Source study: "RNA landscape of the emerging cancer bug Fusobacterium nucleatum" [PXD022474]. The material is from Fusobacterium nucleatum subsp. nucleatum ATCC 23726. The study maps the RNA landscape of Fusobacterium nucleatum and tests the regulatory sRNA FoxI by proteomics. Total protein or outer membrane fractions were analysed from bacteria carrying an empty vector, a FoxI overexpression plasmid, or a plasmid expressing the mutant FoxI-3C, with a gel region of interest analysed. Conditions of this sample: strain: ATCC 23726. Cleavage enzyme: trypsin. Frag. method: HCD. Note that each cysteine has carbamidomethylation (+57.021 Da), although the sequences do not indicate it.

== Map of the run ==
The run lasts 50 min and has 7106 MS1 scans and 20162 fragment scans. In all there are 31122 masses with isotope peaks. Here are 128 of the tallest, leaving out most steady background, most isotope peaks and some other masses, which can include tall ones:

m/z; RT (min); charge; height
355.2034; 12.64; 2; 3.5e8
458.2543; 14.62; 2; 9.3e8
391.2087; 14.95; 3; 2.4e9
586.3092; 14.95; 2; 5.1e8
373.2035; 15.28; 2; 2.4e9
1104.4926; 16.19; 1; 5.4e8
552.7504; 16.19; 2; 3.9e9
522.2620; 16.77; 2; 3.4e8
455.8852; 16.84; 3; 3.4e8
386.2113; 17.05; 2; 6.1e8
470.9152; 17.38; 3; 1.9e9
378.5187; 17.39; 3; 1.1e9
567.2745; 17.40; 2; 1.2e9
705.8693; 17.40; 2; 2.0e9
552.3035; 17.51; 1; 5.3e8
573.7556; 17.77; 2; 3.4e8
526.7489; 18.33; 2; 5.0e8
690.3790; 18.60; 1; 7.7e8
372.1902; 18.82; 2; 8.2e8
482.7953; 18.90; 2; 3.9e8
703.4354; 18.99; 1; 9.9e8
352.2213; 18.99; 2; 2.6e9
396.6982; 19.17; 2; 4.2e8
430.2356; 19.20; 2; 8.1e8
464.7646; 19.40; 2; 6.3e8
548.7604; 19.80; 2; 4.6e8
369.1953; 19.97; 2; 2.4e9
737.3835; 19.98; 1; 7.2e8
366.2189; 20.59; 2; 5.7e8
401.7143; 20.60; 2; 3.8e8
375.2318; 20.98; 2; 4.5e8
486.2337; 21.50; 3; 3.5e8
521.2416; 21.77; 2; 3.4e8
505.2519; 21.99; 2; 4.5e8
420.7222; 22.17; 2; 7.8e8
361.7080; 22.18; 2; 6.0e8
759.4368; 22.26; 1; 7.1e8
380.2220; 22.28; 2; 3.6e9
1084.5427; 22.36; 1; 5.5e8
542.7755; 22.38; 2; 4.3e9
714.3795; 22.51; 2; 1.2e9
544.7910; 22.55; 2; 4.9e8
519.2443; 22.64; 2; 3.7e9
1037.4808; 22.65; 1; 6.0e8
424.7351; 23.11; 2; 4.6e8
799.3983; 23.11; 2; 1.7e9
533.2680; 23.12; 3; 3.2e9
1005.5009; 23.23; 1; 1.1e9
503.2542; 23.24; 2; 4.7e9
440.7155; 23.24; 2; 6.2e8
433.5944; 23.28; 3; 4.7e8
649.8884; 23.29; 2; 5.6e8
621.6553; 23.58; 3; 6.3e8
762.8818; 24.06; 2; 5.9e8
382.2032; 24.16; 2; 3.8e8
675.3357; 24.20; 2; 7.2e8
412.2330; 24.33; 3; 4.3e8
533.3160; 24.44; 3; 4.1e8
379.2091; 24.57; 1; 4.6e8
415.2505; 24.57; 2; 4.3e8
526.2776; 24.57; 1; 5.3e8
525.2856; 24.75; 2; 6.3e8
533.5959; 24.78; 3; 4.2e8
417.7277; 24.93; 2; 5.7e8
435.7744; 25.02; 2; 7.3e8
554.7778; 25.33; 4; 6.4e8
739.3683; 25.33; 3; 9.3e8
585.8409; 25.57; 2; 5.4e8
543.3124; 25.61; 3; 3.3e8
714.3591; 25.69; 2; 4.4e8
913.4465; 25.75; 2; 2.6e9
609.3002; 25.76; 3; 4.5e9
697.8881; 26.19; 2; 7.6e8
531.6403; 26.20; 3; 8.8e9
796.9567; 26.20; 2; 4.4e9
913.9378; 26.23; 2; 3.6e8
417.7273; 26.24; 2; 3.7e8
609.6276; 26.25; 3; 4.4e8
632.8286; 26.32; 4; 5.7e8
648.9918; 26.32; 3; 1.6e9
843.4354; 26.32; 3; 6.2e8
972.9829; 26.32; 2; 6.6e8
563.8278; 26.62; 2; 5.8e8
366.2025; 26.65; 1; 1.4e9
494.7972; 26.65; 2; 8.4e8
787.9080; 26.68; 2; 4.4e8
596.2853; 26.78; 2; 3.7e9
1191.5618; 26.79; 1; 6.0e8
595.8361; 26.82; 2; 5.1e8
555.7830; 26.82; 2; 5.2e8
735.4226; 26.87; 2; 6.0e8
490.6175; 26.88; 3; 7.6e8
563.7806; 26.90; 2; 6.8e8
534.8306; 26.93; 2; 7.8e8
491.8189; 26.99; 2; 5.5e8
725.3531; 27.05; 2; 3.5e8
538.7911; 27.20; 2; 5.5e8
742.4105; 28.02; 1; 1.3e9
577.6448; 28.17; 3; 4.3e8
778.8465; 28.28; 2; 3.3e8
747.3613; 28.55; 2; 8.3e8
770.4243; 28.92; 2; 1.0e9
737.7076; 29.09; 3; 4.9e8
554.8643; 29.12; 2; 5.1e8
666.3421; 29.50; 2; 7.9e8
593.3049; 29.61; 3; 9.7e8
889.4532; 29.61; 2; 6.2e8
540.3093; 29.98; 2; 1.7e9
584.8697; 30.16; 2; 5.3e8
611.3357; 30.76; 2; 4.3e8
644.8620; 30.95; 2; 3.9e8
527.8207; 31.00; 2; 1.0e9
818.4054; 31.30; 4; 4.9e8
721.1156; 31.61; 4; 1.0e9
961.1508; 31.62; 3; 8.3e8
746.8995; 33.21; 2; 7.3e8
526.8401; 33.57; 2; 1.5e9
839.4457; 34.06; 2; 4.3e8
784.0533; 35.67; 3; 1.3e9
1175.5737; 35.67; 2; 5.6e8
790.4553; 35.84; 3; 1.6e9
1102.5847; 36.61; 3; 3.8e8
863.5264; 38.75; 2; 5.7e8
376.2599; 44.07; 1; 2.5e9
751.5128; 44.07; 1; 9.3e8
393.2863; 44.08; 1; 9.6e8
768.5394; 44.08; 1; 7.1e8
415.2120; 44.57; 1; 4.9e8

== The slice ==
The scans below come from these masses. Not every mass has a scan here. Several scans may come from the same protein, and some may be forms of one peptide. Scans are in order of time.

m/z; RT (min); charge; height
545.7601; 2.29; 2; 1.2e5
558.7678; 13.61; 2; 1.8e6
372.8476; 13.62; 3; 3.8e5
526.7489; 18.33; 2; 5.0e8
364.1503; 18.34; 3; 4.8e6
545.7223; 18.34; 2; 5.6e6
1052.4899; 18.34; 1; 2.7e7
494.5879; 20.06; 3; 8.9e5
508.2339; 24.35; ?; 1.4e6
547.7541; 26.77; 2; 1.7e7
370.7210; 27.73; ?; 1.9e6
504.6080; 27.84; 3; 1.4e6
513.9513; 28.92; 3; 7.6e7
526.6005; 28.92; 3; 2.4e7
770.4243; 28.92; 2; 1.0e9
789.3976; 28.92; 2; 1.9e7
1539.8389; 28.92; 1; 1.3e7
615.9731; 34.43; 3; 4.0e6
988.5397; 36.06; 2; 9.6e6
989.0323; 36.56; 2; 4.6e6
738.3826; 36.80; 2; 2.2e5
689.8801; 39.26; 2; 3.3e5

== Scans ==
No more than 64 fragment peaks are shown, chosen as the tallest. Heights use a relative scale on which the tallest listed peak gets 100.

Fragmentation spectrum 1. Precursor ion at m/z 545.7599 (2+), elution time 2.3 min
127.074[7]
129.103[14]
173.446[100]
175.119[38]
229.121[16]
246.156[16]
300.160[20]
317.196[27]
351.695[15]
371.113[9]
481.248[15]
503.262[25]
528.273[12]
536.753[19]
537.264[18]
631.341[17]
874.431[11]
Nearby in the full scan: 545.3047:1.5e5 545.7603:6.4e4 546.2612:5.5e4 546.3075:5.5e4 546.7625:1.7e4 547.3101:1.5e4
Identified fragments: 175.119 = y1; 246.156 = y2; 351.695 = y6^2+; 371.113 = b4-18; 481.248 = y9^2+; 503.262 = y4; 536.753 = p-18^2+; 631.341 = y5; 874.431 = y8
Peptide matches: {"ESGDAKQEAR": "near certain"}

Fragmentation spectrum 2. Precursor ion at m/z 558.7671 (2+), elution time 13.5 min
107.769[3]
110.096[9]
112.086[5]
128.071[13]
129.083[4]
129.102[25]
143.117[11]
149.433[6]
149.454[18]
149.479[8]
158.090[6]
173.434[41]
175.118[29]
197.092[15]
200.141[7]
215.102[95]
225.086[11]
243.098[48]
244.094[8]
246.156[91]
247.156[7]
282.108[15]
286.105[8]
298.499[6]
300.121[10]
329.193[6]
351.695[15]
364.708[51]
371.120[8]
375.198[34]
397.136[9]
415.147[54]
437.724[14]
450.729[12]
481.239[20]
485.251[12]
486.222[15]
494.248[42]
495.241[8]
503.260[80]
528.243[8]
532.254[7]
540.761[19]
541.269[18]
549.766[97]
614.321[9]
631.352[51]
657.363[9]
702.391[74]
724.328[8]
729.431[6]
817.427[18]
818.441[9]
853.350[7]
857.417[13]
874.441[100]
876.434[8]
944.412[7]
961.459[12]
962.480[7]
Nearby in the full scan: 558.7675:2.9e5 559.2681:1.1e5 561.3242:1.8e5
Against scan 1, this peptide measures about 26.01 Da heavier. Recurring here: scan 1's y1, y2, y4, y5, y6^2+, y8 and y9^2+.
Identified fragments: 112.086 = R-17 immonium; 128.071 = a1; 158.090 = y1-17; 175.118 = y1; 200.141 = internal AK; 215.102 = a2; 225.086 = b2-18; 243.098 = b2; 244.094 = internal GDA; 246.156 = y2; 282.108 = b3-18; 300.121 = b3; 351.695 = y6^2+; 375.198 = y3; 397.136 = b4-18; 415.147 = b4; 437.724 = y8^2+; 481.239 = y9^2+; 485.251 = y4-18; 503.260 = y4; 549.766 = p-18^2+; 614.321 = y5-17; 631.352 = y5; 702.391 = y6; 724.328 = b7-18; 817.427 = y7; 857.417 = y8-17; 874.441 = y8
Peptide matches: {"[Delta:H(2)C(2)]-ESGDAKQEAR": "very likely"}

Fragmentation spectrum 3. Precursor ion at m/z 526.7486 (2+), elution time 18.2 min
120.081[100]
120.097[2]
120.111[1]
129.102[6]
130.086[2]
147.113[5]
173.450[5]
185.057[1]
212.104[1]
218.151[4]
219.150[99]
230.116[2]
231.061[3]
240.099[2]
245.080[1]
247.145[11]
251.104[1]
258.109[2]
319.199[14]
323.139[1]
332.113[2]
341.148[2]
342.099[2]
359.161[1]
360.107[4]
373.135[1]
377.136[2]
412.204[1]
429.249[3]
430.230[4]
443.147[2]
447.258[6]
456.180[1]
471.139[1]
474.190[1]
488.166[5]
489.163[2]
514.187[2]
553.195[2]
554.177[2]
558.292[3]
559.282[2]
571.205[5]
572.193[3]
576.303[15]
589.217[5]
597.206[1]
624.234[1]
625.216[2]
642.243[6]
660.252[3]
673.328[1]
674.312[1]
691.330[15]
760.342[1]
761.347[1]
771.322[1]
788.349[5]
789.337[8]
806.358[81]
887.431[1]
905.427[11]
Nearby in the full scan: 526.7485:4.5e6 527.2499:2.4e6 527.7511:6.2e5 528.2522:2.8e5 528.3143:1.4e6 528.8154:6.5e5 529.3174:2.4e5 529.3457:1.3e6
Identified fragments: 120.081 = F immonium; 129.102 = y1-18; 130.086 = y1-17; 147.113 = y1; 212.104 = internal QT-18; 218.151 = y2; 219.150 = a2; 230.116 = internal QT; 231.061 = internal DD; 240.099 = internal EQ-18; 245.080 = internal DE; 247.145 = b2; 258.109 = internal EQ; 319.199 = y3; 341.148 = internal EQT-18; 359.161 = internal EQT; 360.107 = internal DDE; 373.135 = internal DEQ; 429.249 = y4-18; 430.230 = y4-17; 447.258 = y4; 488.166 = internal DDEQ; 558.292 = y5-18; 576.303 = y5; 691.330 = y6; 788.349 = y7-18; 789.337 = y7-17; 806.358 = y7; 905.427 = y8
Peptide matches: {"FVDDEQTAK": "near certain"}

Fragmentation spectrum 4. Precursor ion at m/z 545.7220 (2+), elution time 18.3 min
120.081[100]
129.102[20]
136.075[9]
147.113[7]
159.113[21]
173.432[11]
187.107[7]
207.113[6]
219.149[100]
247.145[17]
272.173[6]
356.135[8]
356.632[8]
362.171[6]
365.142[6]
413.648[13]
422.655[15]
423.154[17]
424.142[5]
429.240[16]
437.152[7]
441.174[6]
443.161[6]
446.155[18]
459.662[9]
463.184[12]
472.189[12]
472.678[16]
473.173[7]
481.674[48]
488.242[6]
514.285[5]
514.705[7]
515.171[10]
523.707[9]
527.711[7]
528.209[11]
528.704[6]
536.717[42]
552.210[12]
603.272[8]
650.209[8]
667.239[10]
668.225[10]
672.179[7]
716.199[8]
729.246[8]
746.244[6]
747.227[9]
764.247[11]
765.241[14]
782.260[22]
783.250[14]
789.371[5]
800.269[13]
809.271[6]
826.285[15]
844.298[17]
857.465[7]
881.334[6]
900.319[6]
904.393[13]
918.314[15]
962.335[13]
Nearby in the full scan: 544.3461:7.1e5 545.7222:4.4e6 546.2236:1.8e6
Relative to scan 3, the neutral mass is about 37.95 Da heavier. Shared peaks include scan 3's b2 and y1. Shifted by that mass: that scan's y7 to 844.298.
Identified fragments: 120.081 = F immonium; 129.102 = y1-18; 147.113 = y1; 219.149 = a2; 247.145 = b2; 356.135 = y6-18^2+; 356.632 = y6-17^2+; 362.171 = b3; 365.142 = y6^2+; 413.648 = y7-18^2+; 422.655 = y7^2+; 463.184 = y8-18^2+; 472.189 = y8^2+; 536.717 = p-18^2+; 826.285 = y7-18; 844.298 = y7
Peptide matches: {"FVDDEQTAK with a calcium ion in place of two protons (+37.947 Da); the site is not settled": "very likely"}

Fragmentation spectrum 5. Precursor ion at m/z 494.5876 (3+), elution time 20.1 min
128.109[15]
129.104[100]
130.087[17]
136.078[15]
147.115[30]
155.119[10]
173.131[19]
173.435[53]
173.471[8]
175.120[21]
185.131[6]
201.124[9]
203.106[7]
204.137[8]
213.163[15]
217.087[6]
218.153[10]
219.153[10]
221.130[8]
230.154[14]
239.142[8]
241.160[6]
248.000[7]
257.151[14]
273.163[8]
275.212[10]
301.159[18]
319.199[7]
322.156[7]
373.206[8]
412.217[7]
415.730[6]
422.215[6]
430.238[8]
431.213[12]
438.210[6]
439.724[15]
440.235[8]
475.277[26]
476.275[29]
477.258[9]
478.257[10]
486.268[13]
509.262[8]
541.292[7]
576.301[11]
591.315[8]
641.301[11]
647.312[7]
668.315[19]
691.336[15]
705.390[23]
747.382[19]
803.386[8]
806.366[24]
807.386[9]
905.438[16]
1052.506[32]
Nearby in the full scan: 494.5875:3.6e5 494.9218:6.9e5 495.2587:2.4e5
Against scan 3, this peptide measures about 429.26 Da heavier. Shared peaks include that scan's y1, y2, y3, y5, y6, y7 and y8.
Identified fragments: 129.104 = y1-18; 130.087 = y1-17; 147.115 = y1; 173.131 = a2; 201.124 = b2; 218.153 = y2; 319.199 = y3; 430.238 = y4-17; 509.262 = b9-18^2+; 576.301 = y5; 691.336 = y6; 806.366 = y7; 905.438 = y8; 1052.506 = y9
Peptide matches: {"VTTKFVDDEQTAK": "near certain"}

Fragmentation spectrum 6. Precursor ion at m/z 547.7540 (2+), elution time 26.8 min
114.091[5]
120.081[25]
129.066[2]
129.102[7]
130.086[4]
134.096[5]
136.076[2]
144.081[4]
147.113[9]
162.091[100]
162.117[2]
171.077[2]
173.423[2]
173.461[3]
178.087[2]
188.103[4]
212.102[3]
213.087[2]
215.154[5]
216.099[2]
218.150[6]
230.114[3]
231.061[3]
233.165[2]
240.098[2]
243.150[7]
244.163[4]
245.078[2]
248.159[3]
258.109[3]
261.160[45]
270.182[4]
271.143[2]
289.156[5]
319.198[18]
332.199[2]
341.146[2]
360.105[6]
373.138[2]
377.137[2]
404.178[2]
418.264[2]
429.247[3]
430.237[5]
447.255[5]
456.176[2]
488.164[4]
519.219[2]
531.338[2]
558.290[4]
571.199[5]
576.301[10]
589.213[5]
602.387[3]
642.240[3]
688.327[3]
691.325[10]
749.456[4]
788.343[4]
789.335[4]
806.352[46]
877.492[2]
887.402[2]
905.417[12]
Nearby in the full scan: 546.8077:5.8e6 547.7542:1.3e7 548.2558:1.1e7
Against scan 3, the neutral mass is about 42.01 Da heavier. Shared peaks include that scan's y1, y2, y3, y4, y5, y6, y7 and y8. Shifted by that mass: scan 3's b2 to 289.156.
Identified fragments: 120.081 = F immonium; 129.102 = y1-18; 130.086 = y1-17; 147.113 = y1; 162.091 = a1; 212.102 = internal QT-18; 218.150 = y2; 230.114 = internal QT; 231.061 = internal DD; 240.098 = internal EQ-18; 245.078 = internal DE; 258.109 = internal EQ; 261.160 = a2; 271.143 = b2-18; 289.156 = b2; 319.198 = y3; 360.105 = internal DDE; 373.138 = internal DEQ; 404.178 = b3; 429.247 = y4-18; 430.237 = y4-17; 447.255 = y4; 488.164 = internal DDEQ; 558.290 = y5-18; 576.301 = y5; 691.325 = y6; 788.343 = y7-18; 789.335 = y7-17; 806.352 = y7; 887.402 = y8-18; 905.417 = y8
Peptide matches: {"[Acetyl]-FVDDEQTAK": "likely"}

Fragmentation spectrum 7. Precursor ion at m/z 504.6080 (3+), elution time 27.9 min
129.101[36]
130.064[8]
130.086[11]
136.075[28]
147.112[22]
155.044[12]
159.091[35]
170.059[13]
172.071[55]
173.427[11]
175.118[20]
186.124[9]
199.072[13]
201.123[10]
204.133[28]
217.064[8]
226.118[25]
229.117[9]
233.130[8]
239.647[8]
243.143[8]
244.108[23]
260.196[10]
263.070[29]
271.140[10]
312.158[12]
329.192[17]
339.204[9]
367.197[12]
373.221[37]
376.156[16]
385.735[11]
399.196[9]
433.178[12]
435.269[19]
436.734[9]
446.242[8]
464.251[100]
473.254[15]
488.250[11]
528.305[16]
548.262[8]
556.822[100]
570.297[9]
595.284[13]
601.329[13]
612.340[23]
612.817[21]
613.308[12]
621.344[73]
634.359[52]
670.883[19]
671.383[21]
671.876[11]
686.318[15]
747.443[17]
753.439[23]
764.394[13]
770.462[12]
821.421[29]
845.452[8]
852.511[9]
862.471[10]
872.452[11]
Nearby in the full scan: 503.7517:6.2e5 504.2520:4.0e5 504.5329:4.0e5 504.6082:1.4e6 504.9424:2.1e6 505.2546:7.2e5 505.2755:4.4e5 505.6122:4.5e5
Identified fragments: 155.044 = b2-17; 159.091 = W immonium; 172.071 = b2; 175.118 = y1; 243.143 = a3; 271.140 = b3; 329.192 = y3; 385.735 = y7^2+; 435.269 = y8^2+; 528.305 = y9^2+; 556.822 = y10^2+; 612.340 = y11-18^2+; 612.817 = y11-17^2+; 621.344 = y11^2+; 670.883 = y12^2+; 671.383 = y12^2+ isotope; 753.439 = y7-17; 770.462 = y7; 852.511 = y8-17
Peptide matches: {"GNVEGWVSVVRPGR": "near certain"}
Looks chimeric with: M[Oxidation]DLGLPYGK (2+, m/z 505.25): 147.112 = y1; 204.133 = y2; 263.070 = b2; 367.197 = y3; 376.156 = b3; 433.178 = b4; 464.251 = y4; 634.359 = y6; 747.443 = y7; 862.471 = y8

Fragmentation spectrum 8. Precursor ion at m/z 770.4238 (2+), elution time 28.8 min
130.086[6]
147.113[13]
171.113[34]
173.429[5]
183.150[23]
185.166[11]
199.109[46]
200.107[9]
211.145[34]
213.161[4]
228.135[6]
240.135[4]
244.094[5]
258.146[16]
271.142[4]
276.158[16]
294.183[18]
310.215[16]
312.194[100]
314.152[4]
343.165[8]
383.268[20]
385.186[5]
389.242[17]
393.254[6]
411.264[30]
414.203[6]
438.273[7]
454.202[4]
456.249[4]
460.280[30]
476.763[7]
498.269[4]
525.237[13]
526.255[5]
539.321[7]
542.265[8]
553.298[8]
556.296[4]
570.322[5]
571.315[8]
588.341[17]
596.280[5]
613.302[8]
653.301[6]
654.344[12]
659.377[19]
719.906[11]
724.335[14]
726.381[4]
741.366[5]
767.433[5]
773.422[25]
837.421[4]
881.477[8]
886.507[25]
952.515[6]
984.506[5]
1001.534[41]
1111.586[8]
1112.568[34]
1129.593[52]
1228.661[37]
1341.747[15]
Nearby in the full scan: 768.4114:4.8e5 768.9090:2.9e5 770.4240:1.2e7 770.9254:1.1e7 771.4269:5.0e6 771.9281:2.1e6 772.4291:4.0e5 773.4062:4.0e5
Identified fragments: 130.086 = y1-17; 147.113 = y1; 171.113 = a2; 183.150 = internal PL-28; 185.166 = internal LV-28; 199.109 = b2; 211.145 = internal PL; 213.161 = internal LV; 228.135 = internal VQ; 244.094 = internal QD; 258.146 = y2-18; 271.142 = internal AQA; 276.158 = y2; 294.183 = b3-18; 310.215 = internal PLV; 312.194 = b3; 343.165 = internal VQD; 383.268 = a4; 385.186 = internal NAQA; 389.242 = y3; 393.254 = b4-18; 411.264 = b4; 414.203 = internal DLNA; 438.273 = internal PLVQ; 456.249 = internal LVQD; 460.280 = y4; 539.321 = b5; 553.298 = internal PLVQD; 556.296 = y10-18^2+; 570.322 = y5-18; 571.315 = y5-17; 588.341 = y5; 654.344 = b6; 659.377 = y6; 719.906 = y13^2+; 767.433 = b7; 773.422 = y7; 881.477 = b8; 886.507 = y8; 952.515 = b9; 984.506 = y9-17; 1001.534 = y9; 1111.586 = y10-18; 1112.568 = y10-17; 1129.593 = y10; 1228.661 = y11; 1341.747 = y12
Peptide matches: {"TPLVQDLNAQALEK": "near certain"}

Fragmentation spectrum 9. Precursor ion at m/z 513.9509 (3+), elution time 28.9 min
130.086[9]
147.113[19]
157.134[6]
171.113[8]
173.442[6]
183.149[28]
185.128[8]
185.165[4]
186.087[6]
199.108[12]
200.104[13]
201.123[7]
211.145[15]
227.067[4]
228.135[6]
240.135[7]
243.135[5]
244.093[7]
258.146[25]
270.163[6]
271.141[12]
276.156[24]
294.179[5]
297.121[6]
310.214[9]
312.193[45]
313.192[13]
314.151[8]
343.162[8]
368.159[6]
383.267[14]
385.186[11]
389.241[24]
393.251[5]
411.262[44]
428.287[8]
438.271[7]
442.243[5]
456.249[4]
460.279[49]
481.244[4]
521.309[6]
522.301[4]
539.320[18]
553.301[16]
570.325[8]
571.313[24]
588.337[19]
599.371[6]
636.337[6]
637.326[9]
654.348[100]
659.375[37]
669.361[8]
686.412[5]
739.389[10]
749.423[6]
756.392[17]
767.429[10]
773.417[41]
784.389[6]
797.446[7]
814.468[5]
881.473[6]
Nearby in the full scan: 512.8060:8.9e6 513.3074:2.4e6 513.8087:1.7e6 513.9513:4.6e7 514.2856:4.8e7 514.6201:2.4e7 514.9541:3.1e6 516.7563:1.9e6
Same neutral mass as scan 8, at another charge and at about the same time. Recurring here: that scan's b8, y1, y2, y3, y4, y5, y6 and y7.
Identified fragments: 130.086 = y1-17; 147.113 = y1; 157.134 = internal AL-28; 171.113 = a2; 183.149 = internal PL-28; 185.128 = internal AL; 186.087 = internal NA; 199.108 = b2; 200.104 = internal AQ; 211.145 = internal PL; 228.135 = internal VQ; 243.135 = internal LE; 244.093 = internal QD; 258.146 = y2-18; 271.141 = internal AQA; 276.156 = y2; 294.179 = b3-18; 310.214 = internal PLV; 312.193 = b3; 343.162 = internal VQD; 383.267 = a4; 385.186 = internal NAQA; 389.241 = y3; 393.251 = b4-18; 411.262 = b4; 438.271 = internal PLVQ; 456.249 = internal LVQD; 460.279 = y4; 521.309 = b5-18; 539.320 = b5; 553.301 = internal PLVQD; 570.325 = y5-18; 571.313 = y5-17; 588.337 = y5; 636.337 = b6-18; 637.326 = b6-17; 654.348 = b6; 659.375 = y6; 749.423 = b7-18; 756.392 = y7-17; 767.429 = b7; 773.417 = y7; 881.473 = b8
Peptide matches: {"TPLVQDLNAQALEK": "near certain"}

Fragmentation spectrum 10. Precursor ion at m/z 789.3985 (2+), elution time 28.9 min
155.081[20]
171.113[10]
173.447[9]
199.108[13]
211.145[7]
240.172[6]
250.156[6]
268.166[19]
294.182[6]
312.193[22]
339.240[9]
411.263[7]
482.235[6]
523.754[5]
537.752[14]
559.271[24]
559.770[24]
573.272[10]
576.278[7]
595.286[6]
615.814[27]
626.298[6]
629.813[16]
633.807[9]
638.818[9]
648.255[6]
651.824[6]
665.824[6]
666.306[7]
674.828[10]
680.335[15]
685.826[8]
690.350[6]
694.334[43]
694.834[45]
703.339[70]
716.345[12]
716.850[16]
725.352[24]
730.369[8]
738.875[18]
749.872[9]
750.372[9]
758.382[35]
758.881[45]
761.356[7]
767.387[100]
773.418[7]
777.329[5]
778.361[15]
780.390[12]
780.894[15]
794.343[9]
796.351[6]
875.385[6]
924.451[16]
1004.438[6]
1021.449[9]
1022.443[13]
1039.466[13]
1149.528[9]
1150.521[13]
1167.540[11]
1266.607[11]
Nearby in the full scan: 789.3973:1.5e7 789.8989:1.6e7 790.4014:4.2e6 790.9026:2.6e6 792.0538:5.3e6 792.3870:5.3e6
Identified fragments: 171.113 = a2; 199.108 = b2; 294.182 = b3-18; 312.193 = b3; 411.263 = b4; 633.807 = y11^2+; 690.350 = y12^2+; 730.369 = y13-17^2+; 738.875 = y13^2+; 773.418 = y7; 780.390 = p-18^2+; 780.894 = p-17^2+; 1022.443 = y9-17; 1039.466 = y9; 1149.528 = y10-18; 1150.521 = y10-17; 1167.540 = y10; 1266.607 = y11
Peptide matches: {"TPLVQDLNAQALEK, carrying a calcium ion in place of two protons (+37.947 Da) at an undetermined site": "toss-up"}

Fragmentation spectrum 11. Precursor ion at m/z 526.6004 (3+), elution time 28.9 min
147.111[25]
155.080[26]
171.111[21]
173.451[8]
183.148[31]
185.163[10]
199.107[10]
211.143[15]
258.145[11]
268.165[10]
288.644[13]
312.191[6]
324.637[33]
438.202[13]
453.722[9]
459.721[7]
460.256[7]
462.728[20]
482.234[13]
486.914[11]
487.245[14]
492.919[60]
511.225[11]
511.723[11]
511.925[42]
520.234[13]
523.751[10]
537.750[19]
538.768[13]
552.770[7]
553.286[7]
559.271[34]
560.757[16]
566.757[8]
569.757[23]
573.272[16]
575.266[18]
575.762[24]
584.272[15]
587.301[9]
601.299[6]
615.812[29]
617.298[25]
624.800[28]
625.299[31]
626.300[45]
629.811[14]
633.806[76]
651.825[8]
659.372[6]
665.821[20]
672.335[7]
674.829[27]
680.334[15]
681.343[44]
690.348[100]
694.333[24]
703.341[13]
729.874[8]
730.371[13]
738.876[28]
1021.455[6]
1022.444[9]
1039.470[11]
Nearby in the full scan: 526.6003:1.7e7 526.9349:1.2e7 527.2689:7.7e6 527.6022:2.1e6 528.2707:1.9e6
Compared with scan 8, the neutral mass is about 37.95 Da heavier. Recurring here: that scan's b2, b3, y1 and y6. Moved by the same mass, divided by the ion's charge: scan 8's y9 to 1039.470, y13^2+ to 738.876.
Identified fragments: 147.111 = y1; 171.111 = a2; 183.148 = internal PL-28; 199.107 = b2; 211.143 = internal PL; 258.145 = y2-18; 312.191 = b3; 492.919 = y13^3+; 511.225 = y9-18^2+; 511.723 = y9-17^2+; 520.234 = y9^2+; 575.266 = y10-18^2+; 575.762 = y10-17^2+; 584.272 = y10^2+; 624.800 = y11-18^2+; 625.299 = y11-17^2+; 633.806 = y11^2+; 659.372 = y6; 681.343 = y12-18^2+; 690.348 = y12^2+; 729.874 = y13-18^2+; 730.371 = y13-17^2+; 738.876 = y13^2+; 1021.455 = y9-18; 1022.444 = y9-17; 1039.470 = y9
Peptide matches: {"TPLVQDLNAQALEK + a calcium ion in place of two protons (+37.947 Da) (site open)": "very likely"}

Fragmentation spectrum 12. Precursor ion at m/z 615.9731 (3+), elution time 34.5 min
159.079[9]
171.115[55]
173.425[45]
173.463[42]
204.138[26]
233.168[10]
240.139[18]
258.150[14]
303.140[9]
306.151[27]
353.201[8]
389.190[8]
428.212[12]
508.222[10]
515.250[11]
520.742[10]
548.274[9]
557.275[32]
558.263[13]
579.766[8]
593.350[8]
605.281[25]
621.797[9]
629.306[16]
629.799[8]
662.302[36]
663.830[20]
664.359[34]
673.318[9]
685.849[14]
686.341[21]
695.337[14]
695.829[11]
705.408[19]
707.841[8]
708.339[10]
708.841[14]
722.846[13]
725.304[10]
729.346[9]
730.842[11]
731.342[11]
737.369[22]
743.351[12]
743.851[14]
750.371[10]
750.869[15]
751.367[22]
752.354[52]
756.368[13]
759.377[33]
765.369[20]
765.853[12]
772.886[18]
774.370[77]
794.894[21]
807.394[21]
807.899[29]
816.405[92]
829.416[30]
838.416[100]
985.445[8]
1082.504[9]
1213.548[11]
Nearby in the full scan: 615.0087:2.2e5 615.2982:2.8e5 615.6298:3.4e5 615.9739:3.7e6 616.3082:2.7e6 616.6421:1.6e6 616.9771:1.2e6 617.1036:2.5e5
Identified fragments: no ion series assigned
Peptide matches: no reliable match

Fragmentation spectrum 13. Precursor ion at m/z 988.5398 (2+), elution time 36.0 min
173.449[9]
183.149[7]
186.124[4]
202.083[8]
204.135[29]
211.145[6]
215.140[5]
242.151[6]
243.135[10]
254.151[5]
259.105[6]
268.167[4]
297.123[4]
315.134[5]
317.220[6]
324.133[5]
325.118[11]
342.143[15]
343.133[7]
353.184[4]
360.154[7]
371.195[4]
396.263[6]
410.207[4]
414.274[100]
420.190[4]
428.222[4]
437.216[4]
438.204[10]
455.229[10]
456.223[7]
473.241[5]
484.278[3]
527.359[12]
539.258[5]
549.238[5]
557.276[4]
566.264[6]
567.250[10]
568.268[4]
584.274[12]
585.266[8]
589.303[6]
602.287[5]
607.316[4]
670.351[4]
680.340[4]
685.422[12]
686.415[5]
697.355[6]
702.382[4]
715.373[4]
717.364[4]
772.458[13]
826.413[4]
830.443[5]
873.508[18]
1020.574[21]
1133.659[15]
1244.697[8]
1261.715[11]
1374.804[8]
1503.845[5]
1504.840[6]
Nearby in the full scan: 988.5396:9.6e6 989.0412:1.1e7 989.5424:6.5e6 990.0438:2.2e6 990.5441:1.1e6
Identified fragments: 183.149 = internal LP-28; 186.124 = y2-18; 202.083 = b2; 204.135 = y2; 211.145 = internal LP; 215.140 = internal TL; 242.151 = internal LQ; 243.135 = internal LE; 259.105 = b3; 268.167 = internal PIG; 317.220 = y3; 342.143 = b4-18; 353.184 = internal ELQ-18; 360.154 = b4; 371.195 = internal ELQ; 396.263 = y4-18; 414.274 = y4; 455.229 = b5-18; 473.241 = b5; 484.278 = internal LELQ; 527.359 = y5; 584.274 = b6-18; 602.287 = b6; 685.422 = y7; 697.355 = b7-18; 715.373 = b7; 772.458 = y8; 873.508 = y9; 1020.574 = y10; 1133.659 = y11; 1244.697 = y12-17; 1261.715 = y12; 1374.804 = y13; 1503.845 = y14; 1504.840 = y14 isotope
Peptide matches: {"SNGTLELQLFTSGTLPIGK": "near certain"}

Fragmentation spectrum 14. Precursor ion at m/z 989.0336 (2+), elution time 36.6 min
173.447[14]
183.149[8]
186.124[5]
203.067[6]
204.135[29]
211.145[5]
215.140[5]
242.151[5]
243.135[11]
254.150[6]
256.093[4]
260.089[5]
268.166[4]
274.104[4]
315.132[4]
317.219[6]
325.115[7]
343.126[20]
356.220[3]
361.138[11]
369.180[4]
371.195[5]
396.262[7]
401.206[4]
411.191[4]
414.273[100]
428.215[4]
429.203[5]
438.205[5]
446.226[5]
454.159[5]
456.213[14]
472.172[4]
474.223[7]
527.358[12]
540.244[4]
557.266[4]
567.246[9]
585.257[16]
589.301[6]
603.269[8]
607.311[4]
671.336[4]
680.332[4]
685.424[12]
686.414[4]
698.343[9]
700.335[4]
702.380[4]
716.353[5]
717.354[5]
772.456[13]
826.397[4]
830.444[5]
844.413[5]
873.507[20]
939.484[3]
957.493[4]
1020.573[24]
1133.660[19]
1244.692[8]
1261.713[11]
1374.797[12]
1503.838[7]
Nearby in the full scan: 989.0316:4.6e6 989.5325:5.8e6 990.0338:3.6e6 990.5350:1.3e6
Relative to scan 13, the neutral mass is about 0.99 Da heavier. Recurring here: that scan's y7, y8, y9, y10, y11, y12, y13 and y14. Moved by the same mass: scan 13's b2 to 203.067, b3 to 260.089, b4 to 361.138, b5 to 474.223, b6 to 603.269.
Identified fragments: 183.149 = internal LP-28; 186.124 = y2-18; 203.067 = b2; 204.135 = y2; 211.145 = internal LP; 215.140 = internal TL; 242.151 = internal LQ; 243.135 = internal LE; 256.093 = internal N[Deamidated]GT-18; 260.089 = b3; 268.166 = internal PIG; 274.104 = internal N[Deamidated]GT; 317.219 = y3; 343.126 = b4-18; 356.220 = internal LEL; 361.138 = b4; 371.195 = internal ELQ; 396.262 = y4-18; 401.206 = internal GTLE; 414.273 = y4; 446.226 = a5; 456.213 = b5-18; 474.223 = b5; 527.358 = y5; 585.257 = b6-18; 603.269 = b6; 685.424 = y7; 698.343 = b7-18; 716.353 = b7; 772.456 = y8; 826.397 = b8-18; 844.413 = b8; 873.507 = y9; 939.484 = b9-18; 957.493 = b9; 1020.573 = y10; 1133.660 = y11; 1244.692 = y12-17; 1261.713 = y12; 1374.797 = y13; 1503.838 = y14
Peptide matches: {"SN[Deamidated]GTLELQLFTSGTLPIGK": "near certain"}

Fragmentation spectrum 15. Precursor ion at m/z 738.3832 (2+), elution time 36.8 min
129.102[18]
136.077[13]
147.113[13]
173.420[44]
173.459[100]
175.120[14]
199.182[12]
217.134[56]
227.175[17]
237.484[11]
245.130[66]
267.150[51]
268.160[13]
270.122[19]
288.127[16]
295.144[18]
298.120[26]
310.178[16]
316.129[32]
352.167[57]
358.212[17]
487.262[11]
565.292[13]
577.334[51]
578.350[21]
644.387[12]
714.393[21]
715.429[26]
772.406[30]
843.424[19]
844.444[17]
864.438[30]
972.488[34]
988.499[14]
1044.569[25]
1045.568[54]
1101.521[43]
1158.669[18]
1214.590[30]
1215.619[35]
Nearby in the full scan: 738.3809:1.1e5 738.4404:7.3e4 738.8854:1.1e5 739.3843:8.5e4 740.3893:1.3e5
Identified fragments: 129.102 = y1-18; 136.077 = Y immonium; 147.113 = y1; 267.150 = a2; 295.144 = b2; 310.178 = y2; 352.167 = b3; 577.334 = y5; 864.438 = y8
Peptide matches: {"FFGLFGTEPGIYK": "very likely"}

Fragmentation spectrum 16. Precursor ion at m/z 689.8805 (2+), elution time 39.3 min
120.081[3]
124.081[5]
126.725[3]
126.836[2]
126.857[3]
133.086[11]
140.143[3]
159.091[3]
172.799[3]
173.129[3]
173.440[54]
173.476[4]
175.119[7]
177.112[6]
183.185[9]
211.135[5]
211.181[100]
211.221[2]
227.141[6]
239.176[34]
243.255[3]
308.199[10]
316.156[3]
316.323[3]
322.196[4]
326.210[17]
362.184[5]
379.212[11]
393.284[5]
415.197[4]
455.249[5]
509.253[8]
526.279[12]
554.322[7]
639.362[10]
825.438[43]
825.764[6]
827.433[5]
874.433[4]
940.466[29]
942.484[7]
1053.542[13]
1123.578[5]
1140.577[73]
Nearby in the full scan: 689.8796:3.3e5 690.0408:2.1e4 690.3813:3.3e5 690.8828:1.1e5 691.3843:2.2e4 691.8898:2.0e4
Identified fragments: 120.081 = F immonium; 159.091 = W immonium; 175.119 = y1; 211.181 = a2; 239.176 = b2; 308.199 = b3-18; 326.210 = b3; 362.184 = y3-17; 379.212 = y3; 415.197 = internal LDW; 509.253 = y4-17; 526.279 = y4; 554.322 = b5; 639.362 = y5; 825.438 = y6; 940.466 = y7; 1053.542 = y8; 1123.578 = y9-17; 1140.577 = y9
Peptide matches: {"[Delta:H(2)C(2)]-VLSLDWLFGFR": "very likely"}

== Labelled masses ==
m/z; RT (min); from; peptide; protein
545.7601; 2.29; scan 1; ESGDAKQEAR; Bacterial extracellular solute-binding protein, family 7 (D5RB53)
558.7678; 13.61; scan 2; [Delta:H(2)C(2)]-ESGDAKQEAR; Bacterial extracellular solute-binding protein, family 7 (D5RB53)
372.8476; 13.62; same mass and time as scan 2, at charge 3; [Delta:H(2)C(2)]-ESGDAKQEAR; Bacterial extracellular solute-binding protein, family 7 (D5RB53)
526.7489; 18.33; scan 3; FVDDEQTAK; Bacterial extracellular solute-binding protein, family 7 (D5RB53)
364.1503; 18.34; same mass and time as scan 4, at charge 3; FVDDEQTAK, carrying a calcium ion in place of two protons (+37.947 Da) at an undetermined site; Bacterial extracellular solute-binding protein, family 7 (D5RB53)
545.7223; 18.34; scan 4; FVDDEQTAK and a calcium ion in place of two protons (+37.947 Da), position not fixed by the fragments; Bacterial extracellular solute-binding protein, family 7 (D5RB53)
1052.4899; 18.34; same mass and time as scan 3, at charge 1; FVDDEQTAK; Bacterial extracellular solute-binding protein, family 7 (D5RB53)
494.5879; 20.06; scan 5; VTTKFVDDEQTAK; Bacterial extracellular solute-binding protein, family 7 (D5RB53)
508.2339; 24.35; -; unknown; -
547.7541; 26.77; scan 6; [Acetyl]-FVDDEQTAK (uncertain); Bacterial extracellular solute-binding protein, family 7 (D5RB53), if the peptide is right
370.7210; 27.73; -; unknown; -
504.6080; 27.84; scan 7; GNVEGWVSVVRPGR; rplP
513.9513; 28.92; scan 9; TPLVQDLNAQALEK; Bacterial extracellular solute-binding protein, family 7 (D5RB53)
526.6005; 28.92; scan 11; TPLVQDLNAQALEK with a calcium ion in place of two protons (+37.947 Da); the site is not settled; Bacterial extracellular solute-binding protein, family 7 (D5RB53)
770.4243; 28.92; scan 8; TPLVQDLNAQALEK; Bacterial extracellular solute-binding protein, family 7 (D5RB53)
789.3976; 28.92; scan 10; TPLVQDLNAQALEK with a calcium ion in place of two protons (+37.947 Da); the site is not settled (only a guess); Bacterial extracellular solute-binding protein, family 7 (D5RB53), if the peptide is right
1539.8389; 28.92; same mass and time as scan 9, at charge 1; TPLVQDLNAQALEK; Bacterial extracellular solute-binding protein, family 7 (D5RB53)
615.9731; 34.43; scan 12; unknown; -
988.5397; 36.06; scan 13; SNGTLELQLFTSGTLPIGK; Bacterial extracellular solute-binding protein, family 7 (D5RB53)
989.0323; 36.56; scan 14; SN[Deamidated]GTLELQLFTSGTLPIGK; Bacterial extracellular solute-binding protein, family 7 (D5RB53)
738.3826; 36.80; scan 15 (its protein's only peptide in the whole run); FFGLFGTEPGIYK; R3H domain protein (D5RE69) (rests on one peptide)
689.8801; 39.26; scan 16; [Delta:H(2)C(2)]-VLSLDWLFGFR; Bacterial extracellular solute-binding protein, family 7 (D5RB53)

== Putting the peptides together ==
- Scans 1, 2, 3, 4, 5, 8, 9, 11, 13, 14 and 16: 6 peptides of Bacterial extracellular solute-binding protein, family 7 (HMPREF0397_0438, D5RB53). These scans cover residues 30-39, 43-55, 68-86, 135-148 and 152-162 of its 347 residues. Scans 6 and 10 may belong here too.